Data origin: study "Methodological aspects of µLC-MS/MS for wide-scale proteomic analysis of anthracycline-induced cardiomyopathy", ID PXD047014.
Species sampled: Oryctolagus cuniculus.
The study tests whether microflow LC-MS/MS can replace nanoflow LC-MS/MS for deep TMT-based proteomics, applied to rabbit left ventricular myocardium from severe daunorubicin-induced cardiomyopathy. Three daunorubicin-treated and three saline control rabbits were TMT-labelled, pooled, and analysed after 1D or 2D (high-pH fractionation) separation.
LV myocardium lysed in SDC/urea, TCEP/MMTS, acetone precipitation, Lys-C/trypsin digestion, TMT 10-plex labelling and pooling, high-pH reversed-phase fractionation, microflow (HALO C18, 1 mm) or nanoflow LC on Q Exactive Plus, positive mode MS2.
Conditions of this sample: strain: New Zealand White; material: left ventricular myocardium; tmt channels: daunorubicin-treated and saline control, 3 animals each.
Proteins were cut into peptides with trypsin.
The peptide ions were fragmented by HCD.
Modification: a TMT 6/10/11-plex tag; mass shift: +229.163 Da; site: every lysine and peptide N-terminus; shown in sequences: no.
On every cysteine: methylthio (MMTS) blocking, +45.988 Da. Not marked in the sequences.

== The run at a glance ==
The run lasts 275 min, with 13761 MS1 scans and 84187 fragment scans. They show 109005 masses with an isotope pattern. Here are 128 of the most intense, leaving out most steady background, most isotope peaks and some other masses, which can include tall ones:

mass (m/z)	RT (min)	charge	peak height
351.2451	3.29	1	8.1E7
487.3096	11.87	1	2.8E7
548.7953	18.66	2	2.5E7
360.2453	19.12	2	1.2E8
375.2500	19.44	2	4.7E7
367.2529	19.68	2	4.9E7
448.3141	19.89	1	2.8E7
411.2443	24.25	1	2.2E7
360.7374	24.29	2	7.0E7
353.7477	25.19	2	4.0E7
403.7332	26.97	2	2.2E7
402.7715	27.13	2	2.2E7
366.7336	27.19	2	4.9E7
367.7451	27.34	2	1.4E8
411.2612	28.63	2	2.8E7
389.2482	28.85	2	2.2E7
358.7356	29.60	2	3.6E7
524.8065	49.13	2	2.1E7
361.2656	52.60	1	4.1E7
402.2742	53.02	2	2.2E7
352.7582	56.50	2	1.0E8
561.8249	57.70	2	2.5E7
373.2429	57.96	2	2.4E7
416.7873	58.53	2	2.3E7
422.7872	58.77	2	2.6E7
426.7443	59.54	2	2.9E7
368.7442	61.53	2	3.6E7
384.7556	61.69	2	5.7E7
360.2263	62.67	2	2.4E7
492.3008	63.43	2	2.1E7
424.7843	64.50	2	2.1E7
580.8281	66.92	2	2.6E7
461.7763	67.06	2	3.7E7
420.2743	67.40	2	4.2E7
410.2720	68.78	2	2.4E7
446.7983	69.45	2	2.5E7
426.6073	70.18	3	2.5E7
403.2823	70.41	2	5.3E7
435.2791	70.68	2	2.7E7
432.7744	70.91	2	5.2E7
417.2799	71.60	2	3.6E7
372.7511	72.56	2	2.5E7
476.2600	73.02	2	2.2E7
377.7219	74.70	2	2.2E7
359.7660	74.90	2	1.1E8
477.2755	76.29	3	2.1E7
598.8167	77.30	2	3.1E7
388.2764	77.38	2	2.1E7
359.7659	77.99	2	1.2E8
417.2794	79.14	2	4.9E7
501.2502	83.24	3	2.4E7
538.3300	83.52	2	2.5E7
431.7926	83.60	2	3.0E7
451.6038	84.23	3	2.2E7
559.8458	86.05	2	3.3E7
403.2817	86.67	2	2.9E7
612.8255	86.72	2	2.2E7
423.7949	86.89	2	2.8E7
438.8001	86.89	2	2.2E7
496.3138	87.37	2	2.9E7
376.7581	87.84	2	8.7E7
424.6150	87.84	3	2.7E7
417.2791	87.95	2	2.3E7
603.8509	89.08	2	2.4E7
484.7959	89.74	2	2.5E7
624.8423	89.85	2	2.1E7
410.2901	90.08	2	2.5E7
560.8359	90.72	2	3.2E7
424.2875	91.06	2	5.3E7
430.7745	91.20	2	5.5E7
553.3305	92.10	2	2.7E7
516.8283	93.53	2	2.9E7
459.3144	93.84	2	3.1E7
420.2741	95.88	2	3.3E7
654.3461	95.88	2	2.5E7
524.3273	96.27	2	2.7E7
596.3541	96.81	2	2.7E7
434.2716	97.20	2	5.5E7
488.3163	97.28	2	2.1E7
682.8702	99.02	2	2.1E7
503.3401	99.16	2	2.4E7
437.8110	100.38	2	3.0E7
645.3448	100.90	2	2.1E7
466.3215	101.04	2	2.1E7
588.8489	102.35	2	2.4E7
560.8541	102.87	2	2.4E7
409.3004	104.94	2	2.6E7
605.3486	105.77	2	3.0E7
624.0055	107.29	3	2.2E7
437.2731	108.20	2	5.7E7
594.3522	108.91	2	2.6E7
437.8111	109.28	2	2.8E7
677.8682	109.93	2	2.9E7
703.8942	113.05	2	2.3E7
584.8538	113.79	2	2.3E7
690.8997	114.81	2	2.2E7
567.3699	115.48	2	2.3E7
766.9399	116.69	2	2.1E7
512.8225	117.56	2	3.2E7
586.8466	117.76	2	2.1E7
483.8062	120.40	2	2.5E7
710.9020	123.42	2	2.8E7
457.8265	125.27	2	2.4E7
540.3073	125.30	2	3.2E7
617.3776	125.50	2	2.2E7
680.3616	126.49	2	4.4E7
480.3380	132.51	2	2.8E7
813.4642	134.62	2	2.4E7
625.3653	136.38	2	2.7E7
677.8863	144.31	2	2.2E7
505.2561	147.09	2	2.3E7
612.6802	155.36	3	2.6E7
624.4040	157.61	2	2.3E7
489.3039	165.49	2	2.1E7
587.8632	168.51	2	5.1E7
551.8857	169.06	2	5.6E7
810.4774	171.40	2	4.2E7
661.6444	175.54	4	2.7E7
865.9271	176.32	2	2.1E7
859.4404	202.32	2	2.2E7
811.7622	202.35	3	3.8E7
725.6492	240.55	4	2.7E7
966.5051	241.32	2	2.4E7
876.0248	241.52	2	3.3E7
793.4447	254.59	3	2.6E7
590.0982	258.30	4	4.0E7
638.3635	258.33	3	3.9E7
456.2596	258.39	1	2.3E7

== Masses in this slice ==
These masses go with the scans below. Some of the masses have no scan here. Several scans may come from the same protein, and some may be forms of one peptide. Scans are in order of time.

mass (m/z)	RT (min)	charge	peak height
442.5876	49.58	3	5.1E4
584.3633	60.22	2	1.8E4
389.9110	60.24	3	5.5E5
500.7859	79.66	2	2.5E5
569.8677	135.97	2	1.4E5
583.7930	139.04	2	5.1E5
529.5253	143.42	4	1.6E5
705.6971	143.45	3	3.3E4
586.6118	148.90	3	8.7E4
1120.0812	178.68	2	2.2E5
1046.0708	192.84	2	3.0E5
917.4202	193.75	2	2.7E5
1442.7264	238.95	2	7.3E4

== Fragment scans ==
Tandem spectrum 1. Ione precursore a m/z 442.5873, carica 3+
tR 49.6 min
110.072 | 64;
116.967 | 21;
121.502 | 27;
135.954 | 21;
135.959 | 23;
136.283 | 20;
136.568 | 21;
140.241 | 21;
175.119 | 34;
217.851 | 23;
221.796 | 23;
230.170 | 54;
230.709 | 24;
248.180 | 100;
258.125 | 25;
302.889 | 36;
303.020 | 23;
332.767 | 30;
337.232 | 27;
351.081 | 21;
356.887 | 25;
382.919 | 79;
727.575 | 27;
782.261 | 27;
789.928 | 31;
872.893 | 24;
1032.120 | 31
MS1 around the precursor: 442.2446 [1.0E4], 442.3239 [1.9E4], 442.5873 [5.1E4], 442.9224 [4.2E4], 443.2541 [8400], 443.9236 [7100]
Proposed sequence: no confident match

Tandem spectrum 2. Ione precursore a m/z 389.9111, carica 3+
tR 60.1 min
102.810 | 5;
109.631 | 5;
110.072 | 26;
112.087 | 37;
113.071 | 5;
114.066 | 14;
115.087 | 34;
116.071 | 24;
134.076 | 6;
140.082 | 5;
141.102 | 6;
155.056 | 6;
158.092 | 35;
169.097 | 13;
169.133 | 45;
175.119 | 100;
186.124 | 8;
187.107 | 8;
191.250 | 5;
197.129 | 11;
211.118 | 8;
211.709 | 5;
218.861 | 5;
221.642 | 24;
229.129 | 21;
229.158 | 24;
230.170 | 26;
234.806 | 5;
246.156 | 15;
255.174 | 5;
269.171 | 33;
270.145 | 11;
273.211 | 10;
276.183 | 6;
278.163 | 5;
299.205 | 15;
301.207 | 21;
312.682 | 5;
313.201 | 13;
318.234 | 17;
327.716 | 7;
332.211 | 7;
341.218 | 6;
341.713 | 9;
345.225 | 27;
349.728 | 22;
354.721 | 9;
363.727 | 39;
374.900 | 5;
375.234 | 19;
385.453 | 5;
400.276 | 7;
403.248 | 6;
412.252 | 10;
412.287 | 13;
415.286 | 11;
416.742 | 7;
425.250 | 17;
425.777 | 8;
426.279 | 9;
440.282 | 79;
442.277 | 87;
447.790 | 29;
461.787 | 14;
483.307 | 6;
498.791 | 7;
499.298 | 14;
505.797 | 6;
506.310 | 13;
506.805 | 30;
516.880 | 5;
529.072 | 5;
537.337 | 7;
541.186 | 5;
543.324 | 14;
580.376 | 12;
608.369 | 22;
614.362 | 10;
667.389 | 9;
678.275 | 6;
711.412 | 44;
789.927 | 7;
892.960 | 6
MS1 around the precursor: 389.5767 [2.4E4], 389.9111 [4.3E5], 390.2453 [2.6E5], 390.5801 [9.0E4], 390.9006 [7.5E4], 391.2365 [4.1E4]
Proposed sequence: ARPATPVAR
P(correct): 99%
Peak identities: 112.087 immonium R-NH3 | 141.102 internal PA-CO | 158.092 y1-NH3 | 169.097 internal PA | 169.133 internal PV-CO | 175.119 y1 | 197.129 internal PV | 221.642 y4^2+ | 229.129 y2-NH3 | 229.158 b2^2+ | 230.170 whole tag | 246.156 y2 | 269.171 b3-NH3^2+ | 270.145 internal PAT | 273.211 a1 | 301.207 b1 | 313.201 b4^2+ | 345.225 y3 | 354.721 b5-H2O^2+ | 363.727 b5^2+ | 403.248 b6-H2O^2+ | 412.252 b6^2+ | 425.250 y4-NH3 | 440.282 b2-NH3 | 442.277 y4 | 461.787 b7^2+ | 537.337 b3-NH3 | 543.324 y5 | 608.369 b4-NH3 | 614.362 y6 | 711.412 y7

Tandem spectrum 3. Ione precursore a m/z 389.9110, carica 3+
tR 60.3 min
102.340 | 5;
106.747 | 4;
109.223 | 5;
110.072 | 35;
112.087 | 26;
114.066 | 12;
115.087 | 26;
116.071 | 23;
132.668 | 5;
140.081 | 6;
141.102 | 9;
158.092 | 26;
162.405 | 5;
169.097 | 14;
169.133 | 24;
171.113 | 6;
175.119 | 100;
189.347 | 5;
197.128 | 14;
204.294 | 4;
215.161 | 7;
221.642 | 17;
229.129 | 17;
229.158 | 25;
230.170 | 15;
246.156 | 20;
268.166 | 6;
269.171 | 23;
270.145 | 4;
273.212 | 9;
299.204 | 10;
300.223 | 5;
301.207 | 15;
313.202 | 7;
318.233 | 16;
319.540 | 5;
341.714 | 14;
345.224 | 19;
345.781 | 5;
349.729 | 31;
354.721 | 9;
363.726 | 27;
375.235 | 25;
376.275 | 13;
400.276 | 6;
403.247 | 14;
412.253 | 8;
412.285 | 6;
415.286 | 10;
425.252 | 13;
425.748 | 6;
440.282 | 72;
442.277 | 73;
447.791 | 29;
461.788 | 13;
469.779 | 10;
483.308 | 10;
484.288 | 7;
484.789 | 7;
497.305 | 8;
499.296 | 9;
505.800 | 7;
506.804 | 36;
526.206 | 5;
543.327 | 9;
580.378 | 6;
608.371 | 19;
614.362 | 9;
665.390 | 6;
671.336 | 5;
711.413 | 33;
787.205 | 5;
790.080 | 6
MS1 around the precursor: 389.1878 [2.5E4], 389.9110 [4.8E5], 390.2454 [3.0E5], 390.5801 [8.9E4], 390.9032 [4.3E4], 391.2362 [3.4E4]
Same precursor as scan 2 and at about the same time. The peaks in common include that scan's y1, y2, y3, y4, y4^2+, y5, y6 and y7.
Proposed sequence: ARPATPVAR
P(correct): 99%
Peak identities: 112.087 immonium R-NH3 | 141.102 internal PA-CO | 158.092 y1-NH3 | 169.097 internal PA | 169.133 internal PV-CO | 171.113 internal VA | 175.119 y1 | 197.128 internal PV | 221.642 y4^2+ | 229.129 y2-NH3 | 229.158 b2^2+ | 230.170 whole tag | 246.156 y2 | 268.166 internal PVA | 269.171 b3-NH3^2+ | 270.145 internal PAT | 273.212 a1 | 301.207 b1 | 313.202 b4^2+ | 345.224 y3 | 354.721 b5-H2O^2+ | 363.726 b5^2+ | 403.247 b6-H2O^2+ | 412.253 b6^2+ | 425.252 y4-NH3 | 425.748 y8-NH3^2+ | 440.282 b2-NH3 | 442.277 y4 | 461.788 b7^2+ | 497.305 b8^2+ | 543.327 y5 | 608.371 b4-NH3 | 614.362 y6 | 711.413 y7

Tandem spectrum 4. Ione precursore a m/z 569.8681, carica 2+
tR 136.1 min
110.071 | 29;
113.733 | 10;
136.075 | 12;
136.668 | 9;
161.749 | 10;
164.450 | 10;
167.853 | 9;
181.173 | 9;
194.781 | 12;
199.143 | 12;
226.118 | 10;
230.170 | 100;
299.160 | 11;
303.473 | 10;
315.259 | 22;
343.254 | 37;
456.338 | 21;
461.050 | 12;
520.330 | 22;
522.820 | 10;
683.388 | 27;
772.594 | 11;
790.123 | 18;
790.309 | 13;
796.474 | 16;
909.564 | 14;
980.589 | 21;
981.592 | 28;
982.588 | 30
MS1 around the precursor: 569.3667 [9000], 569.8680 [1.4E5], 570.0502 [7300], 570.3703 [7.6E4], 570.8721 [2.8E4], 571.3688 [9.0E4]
Proposed sequence: no peptide assigned

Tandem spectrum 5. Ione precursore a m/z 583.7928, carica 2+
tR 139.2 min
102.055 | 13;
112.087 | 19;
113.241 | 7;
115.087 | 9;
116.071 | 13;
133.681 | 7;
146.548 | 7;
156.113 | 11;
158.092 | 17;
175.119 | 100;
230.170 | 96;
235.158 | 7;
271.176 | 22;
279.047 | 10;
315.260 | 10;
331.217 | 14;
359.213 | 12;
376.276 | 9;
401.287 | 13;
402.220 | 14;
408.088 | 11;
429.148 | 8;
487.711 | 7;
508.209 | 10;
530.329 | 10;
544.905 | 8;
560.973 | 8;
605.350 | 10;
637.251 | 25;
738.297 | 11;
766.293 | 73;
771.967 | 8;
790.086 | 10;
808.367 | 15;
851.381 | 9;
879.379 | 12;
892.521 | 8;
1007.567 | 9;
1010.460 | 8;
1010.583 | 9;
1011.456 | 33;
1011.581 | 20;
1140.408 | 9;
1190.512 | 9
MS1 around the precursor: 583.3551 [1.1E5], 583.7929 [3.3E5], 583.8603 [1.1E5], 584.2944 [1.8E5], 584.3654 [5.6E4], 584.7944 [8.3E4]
Proposed sequence: ECEEIIR
P(correct): 98%
Peak identities: 102.055 immonium E | 112.087 immonium R-NH3 | 158.092 y1-NH3 | 175.119 y1 | 230.170 whole tag | 271.176 y2-NH3 | 279.047 internal CE | 331.217 a1 | 359.213 b1 | 401.287 y3 | 408.088 internal CEE | 508.209 b2 | 530.329 y4 | 637.251 b3 | 738.297 a4 | 766.293 b4 | 808.367 y6 | 851.381 a5 | 879.379 b5

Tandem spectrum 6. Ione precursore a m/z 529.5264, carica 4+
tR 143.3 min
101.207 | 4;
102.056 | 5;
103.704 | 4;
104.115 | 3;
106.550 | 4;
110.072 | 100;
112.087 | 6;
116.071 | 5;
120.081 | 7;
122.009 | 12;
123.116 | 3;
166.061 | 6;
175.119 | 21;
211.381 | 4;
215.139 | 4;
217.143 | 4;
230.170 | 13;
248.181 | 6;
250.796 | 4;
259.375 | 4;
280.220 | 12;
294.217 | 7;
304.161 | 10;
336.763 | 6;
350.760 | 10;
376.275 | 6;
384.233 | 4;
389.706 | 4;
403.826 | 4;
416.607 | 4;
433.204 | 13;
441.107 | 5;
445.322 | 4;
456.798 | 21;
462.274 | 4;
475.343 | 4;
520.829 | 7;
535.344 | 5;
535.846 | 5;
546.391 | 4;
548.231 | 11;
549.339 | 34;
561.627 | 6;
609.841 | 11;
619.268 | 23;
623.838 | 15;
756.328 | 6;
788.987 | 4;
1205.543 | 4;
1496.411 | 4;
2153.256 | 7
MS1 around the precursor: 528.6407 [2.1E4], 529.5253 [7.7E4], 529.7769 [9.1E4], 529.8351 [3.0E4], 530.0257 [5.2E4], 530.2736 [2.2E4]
Proposed sequence: KIPDAGGCLHADEER
P(correct): 99%
Peak identities: 102.056 immonium E | 110.072 immonium H | 112.087 immonium R-NH3 | 175.119 y1 | 230.170 whole tag | 294.217 b1^2+ | 304.161 y2 | 350.760 b2^2+ | 433.204 y3 | 456.798 b4^2+ | 520.829 b6^2+ | 548.231 y4 | 549.339 b7^2+ | 561.627 b12^3+ | 619.268 y5 | 623.838 b8^2+ | 756.328 y6

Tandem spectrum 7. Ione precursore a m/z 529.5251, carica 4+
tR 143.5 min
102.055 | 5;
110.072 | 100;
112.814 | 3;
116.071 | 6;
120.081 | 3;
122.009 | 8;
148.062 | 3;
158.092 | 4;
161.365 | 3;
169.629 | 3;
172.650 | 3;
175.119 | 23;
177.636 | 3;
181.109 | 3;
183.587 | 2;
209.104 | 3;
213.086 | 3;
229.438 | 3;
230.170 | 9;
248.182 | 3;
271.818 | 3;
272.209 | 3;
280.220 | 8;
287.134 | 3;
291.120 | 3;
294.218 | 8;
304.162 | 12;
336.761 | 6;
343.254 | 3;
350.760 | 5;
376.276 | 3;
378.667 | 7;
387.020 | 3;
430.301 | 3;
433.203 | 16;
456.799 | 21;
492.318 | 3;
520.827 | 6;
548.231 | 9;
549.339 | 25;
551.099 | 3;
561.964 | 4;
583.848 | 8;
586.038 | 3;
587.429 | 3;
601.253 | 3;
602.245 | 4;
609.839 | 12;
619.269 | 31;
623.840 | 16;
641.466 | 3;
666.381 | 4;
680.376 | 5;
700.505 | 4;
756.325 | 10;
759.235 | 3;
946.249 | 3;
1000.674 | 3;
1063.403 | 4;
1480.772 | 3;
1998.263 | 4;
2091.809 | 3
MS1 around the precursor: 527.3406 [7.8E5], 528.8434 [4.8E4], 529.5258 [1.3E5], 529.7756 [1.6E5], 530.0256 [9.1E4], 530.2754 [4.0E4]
The same precursor as scan 6 and at about the same time. Recurring here: that scan's b7^2+, b8^2+, y1, y2, y3, y4, y5 and y6.
Proposed sequence: KIPDAGGCLHADEER
P(correct): 99%
Peak identities: 102.055 immonium E | 110.072 immonium H | 158.092 y1-NH3 | 175.119 y1 | 181.109 internal HA-CO | 209.104 internal HA | 213.086 internal PD | 230.170 whole tag | 287.134 y2-NH3 | 294.218 b1^2+ | 304.162 y2 | 350.760 b2^2+ | 378.667 y6^2+ | 433.203 y3 | 456.799 b4^2+ | 492.318 b5^2+ | 520.827 b6^2+ | 548.231 y4 | 549.339 b7^2+ | 587.429 b1 | 601.253 y5-H2O | 602.245 y11^2+ | 619.269 y5 | 623.840 b8^2+ | 680.376 b9^2+ | 700.505 b2 | 756.325 y6

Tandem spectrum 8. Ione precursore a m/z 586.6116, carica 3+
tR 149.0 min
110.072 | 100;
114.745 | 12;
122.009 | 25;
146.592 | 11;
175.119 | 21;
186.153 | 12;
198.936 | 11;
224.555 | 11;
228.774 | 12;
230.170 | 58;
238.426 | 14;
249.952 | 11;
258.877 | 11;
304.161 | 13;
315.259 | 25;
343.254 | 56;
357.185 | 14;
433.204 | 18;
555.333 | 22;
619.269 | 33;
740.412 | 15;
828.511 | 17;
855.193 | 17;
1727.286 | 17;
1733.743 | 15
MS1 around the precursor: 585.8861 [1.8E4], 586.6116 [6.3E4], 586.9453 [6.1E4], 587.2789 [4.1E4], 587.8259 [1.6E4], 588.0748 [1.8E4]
Against scan 7, this peptide measures about 357.26 Da lighter. Shared peaks include that scan's y1, y2, y3 and y5. Shifted by that mass: that scan's b2 to 343.254 (b1 here).
Proposed sequence: IPDAGGCLHADEER
P(correct): 98%
Peak identities: 110.072 immonium H | 175.119 y1 | 230.170 whole tag | 304.161 y2 | 315.259 a1 | 343.254 b1 | 433.204 y3 | 555.333 b3 | 619.269 y5 | 740.412 b6

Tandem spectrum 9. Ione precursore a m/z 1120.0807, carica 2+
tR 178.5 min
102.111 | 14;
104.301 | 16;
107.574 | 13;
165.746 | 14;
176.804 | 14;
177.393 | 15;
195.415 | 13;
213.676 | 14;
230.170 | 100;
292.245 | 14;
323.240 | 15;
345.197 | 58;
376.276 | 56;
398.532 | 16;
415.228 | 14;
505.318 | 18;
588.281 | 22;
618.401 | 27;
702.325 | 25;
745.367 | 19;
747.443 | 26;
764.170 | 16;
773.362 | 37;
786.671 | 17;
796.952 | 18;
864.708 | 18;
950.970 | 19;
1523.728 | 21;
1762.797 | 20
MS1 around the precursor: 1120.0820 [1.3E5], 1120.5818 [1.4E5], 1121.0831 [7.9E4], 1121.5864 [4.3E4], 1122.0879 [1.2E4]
Proposed sequence: DNENAINEYSLELEK
P(correct): 99%
Peak identities: 230.170 whole tag | 345.197 b1 | 376.276 y1 | 505.318 y2 | 588.281 b3 | 618.401 y3 | 702.325 b4 | 745.367 a5 | 747.443 y4 | 773.362 b5

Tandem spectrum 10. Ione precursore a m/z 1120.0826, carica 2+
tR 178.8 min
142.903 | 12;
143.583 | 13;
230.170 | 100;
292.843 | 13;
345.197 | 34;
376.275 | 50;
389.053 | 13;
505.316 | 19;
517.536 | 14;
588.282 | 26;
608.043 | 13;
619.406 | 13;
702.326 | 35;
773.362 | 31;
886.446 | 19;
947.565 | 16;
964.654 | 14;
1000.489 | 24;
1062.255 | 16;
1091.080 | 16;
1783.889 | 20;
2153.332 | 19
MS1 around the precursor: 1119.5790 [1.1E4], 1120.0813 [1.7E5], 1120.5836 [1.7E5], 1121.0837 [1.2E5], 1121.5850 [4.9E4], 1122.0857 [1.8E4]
Same precursor as scan 9 and at about the same time. The peaks in common include scan 9's b1, b3, b4, b5, y1 and y2.
Proposed sequence: DNENAINEYSLELEK
P(correct): 99%
Peak identities: 230.170 whole tag | 345.197 b1 | 376.275 y1 | 505.316 y2 | 588.282 b3 | 702.326 b4 | 773.362 b5 | 886.446 b6 | 947.565 y6 | 1000.489 b7

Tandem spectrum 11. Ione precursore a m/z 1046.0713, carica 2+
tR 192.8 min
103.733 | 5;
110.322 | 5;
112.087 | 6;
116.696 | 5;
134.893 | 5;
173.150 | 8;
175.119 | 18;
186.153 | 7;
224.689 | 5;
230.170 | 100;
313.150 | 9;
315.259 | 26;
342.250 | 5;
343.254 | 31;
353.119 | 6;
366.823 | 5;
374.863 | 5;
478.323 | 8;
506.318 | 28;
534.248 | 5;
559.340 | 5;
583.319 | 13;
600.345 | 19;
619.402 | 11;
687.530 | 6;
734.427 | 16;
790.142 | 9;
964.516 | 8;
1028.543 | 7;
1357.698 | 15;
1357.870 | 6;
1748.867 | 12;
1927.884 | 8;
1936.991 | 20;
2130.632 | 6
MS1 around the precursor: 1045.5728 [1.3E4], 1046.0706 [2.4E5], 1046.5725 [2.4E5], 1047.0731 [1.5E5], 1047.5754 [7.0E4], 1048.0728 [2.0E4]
Proposed sequence: IYIDETVNSNIPTNLR
P(correct): 99%
Peak identities: 112.087 immonium R-NH3 | 175.119 y1 | 230.170 whole tag | 313.150 internal PTN | 315.259 a1 | 343.254 b1 | 478.323 a2 | 506.318 b2 | 583.319 y5-NH3 | 600.345 y5 | 619.402 b3 | 734.427 b4 | 964.516 b6 | 1028.543 y9 | 1357.698 y12 | 1748.867 y15

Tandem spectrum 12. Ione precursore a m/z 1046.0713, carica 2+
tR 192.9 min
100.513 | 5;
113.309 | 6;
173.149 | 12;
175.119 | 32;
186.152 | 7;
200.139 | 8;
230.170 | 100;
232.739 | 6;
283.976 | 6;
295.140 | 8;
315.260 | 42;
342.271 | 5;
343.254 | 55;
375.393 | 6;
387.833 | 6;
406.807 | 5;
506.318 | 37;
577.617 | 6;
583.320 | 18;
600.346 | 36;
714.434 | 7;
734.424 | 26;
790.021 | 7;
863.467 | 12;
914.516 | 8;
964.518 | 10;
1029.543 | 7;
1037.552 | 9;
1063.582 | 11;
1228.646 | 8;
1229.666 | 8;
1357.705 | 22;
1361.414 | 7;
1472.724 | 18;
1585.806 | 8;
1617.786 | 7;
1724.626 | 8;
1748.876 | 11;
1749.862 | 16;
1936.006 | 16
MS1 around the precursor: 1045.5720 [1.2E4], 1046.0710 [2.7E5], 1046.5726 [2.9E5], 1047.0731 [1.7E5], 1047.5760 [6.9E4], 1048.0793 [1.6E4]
The same precursor as scan 11 and at about the same time. The peaks in common include that scan's b1, b2, b4, b6, y1, y5, y12 and y15.
Proposed sequence: IYIDETVNSNIPTNLR
P(correct): 99%
Peak identities: 175.119 y1 | 230.170 whole tag | 315.260 a1 | 343.254 b1 | 506.318 b2 | 583.320 y5-NH3 | 600.346 y5 | 734.424 b4 | 863.467 b5 | 914.516 y8 | 964.518 b6 | 1037.552 precursor-NH3^2+ | 1063.582 b7 | 1228.646 y11 | 1357.705 y12 | 1472.724 y13 | 1585.806 y14 | 1748.876 y15

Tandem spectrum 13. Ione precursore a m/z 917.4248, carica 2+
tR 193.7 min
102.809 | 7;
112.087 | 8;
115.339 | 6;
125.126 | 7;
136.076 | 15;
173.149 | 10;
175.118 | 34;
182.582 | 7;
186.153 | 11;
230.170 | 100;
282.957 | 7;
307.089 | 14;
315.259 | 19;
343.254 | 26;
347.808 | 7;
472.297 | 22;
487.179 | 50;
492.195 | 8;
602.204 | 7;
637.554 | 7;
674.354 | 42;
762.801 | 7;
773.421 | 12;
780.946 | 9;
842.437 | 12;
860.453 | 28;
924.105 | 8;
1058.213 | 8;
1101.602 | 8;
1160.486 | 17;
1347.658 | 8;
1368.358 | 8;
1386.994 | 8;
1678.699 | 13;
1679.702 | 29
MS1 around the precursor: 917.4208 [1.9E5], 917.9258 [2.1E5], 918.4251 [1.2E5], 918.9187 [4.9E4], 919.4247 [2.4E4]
Proposed sequence: LESDVSIQMDYCR
P(correct): 99%
Peak identities: 112.087 immonium R-NH3 | 136.076 immonium Y | 175.118 y1 | 230.170 whole tag | 307.089 y2-NH3 | 315.259 a1 | 343.254 b1 | 472.297 b2 | 487.179 y3 | 602.204 y4 | 674.354 b4 | 773.421 b5 | 842.437 b6-H2O | 860.453 b6 | 1101.602 b8 | 1160.486 y9 | 1347.658 b10

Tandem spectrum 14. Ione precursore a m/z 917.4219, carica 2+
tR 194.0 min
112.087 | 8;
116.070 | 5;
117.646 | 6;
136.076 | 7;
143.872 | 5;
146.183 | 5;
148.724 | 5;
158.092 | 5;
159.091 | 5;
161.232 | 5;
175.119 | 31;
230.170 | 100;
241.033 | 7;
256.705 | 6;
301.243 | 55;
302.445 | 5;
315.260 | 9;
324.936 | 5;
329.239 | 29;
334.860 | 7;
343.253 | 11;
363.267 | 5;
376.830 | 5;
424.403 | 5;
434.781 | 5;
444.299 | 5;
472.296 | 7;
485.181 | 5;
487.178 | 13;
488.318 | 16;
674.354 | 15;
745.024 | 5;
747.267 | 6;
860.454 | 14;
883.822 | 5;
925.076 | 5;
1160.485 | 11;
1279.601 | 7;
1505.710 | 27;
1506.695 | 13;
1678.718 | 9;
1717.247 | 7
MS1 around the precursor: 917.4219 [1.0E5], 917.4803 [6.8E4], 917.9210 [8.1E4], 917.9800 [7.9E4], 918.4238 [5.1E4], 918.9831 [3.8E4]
The same precursor as scan 13 and at about the same time. Shared peaks include scan 13's b1, b2, b4, b6, y1, y3 and y9.
Proposed sequence: LESDVSIQMDYCR
P(correct): 99%
Peak identities: 112.087 immonium R-NH3 | 136.076 immonium Y | 158.092 y1-NH3 | 175.119 y1 | 230.170 whole tag | 315.260 a1 | 343.253 b1 | 444.299 a2 | 472.296 b2 | 487.178 y3 | 674.354 b4 | 860.454 b6 | 1160.485 y9

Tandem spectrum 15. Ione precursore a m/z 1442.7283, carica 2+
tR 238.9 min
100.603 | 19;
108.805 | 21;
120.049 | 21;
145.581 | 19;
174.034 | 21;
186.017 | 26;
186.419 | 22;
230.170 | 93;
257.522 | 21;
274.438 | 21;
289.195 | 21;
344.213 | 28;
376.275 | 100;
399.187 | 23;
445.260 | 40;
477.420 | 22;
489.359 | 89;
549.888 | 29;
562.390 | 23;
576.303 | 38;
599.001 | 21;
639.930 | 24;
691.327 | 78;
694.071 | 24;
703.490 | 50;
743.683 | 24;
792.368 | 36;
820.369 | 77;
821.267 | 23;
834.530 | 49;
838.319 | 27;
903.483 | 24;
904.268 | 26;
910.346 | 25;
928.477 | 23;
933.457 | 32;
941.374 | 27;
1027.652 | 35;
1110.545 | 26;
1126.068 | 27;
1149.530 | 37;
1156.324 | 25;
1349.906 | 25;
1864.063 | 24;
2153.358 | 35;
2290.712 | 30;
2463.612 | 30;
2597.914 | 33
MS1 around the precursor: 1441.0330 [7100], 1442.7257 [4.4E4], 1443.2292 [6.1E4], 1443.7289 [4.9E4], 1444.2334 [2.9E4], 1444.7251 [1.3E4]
Proposed sequence: NTMDEISESSSTTFQYMTLLK
P(correct): 99%
Peak identities: 230.170 whole tag | 344.213 b1 | 376.275 y1 | 445.260 b2 | 489.359 y2 | 576.303 b3 | 691.327 b4 | 703.490 y4 | 820.369 b5 | 834.530 y5 | 933.457 b6 | 1149.530 b8

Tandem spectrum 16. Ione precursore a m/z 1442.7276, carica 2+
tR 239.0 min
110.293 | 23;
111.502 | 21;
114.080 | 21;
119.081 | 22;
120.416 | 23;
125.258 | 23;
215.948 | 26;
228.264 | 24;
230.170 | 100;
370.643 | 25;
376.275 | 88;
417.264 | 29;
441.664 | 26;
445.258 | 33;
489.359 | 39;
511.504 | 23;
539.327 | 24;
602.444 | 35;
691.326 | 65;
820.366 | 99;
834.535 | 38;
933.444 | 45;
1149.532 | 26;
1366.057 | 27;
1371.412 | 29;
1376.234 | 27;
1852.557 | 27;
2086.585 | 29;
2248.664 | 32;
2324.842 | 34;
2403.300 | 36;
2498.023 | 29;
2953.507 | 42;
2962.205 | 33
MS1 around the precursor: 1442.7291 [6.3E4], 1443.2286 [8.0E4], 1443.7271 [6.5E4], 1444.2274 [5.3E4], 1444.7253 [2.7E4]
The same precursor as scan 15 and at about the same time. The peaks in common include scan 15's b2, b4, b5, b6, b8, y1, y2 and y5.
Proposed sequence: NTMDEISESSSTTFQYMTLLK
P(correct): 90%
Peak identities: 230.170 whole tag | 376.275 y1 | 417.264 a2 | 445.258 b2 | 489.359 y2 | 602.444 y3 | 691.326 b4 | 820.366 b5 | 834.535 y5 | 933.444 b6 | 1149.532 b8

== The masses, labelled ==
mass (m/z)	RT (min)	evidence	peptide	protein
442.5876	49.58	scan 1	no label	-
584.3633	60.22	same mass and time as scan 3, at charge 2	ARPATPVAR	FGB
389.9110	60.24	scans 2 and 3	ARPATPVAR	FGB
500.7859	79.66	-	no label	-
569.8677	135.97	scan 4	no label	-
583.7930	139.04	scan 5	ECEEIIR	FGB
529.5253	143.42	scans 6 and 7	KIPDAGGCLHADEER	FGB
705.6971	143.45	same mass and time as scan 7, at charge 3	KIPDAGGCLHADEER	FGB
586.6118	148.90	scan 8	IPDAGGCLHADEER	FGB
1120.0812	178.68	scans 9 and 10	DNENAINEYSLELEK	FGB
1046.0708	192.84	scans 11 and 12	IYIDETVNSNIPTNLR	FGB
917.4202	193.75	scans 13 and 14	LESDVSIQMDYCR	FGB
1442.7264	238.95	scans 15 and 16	NTMDEISESSSTTFQYMTLLK	FGB

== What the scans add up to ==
- Scans 2, 3, 5, 6, 7, 8, 9, 10, 11, 12, 13, 14, 15 and 16: 8 peptides of Fibrinogen beta chain (FGB, G1T0W8). These scans cover residues 74-82, 89-103, 133-153, 165-179, 182-197, 213-225 and 241-247 of its 492 residues.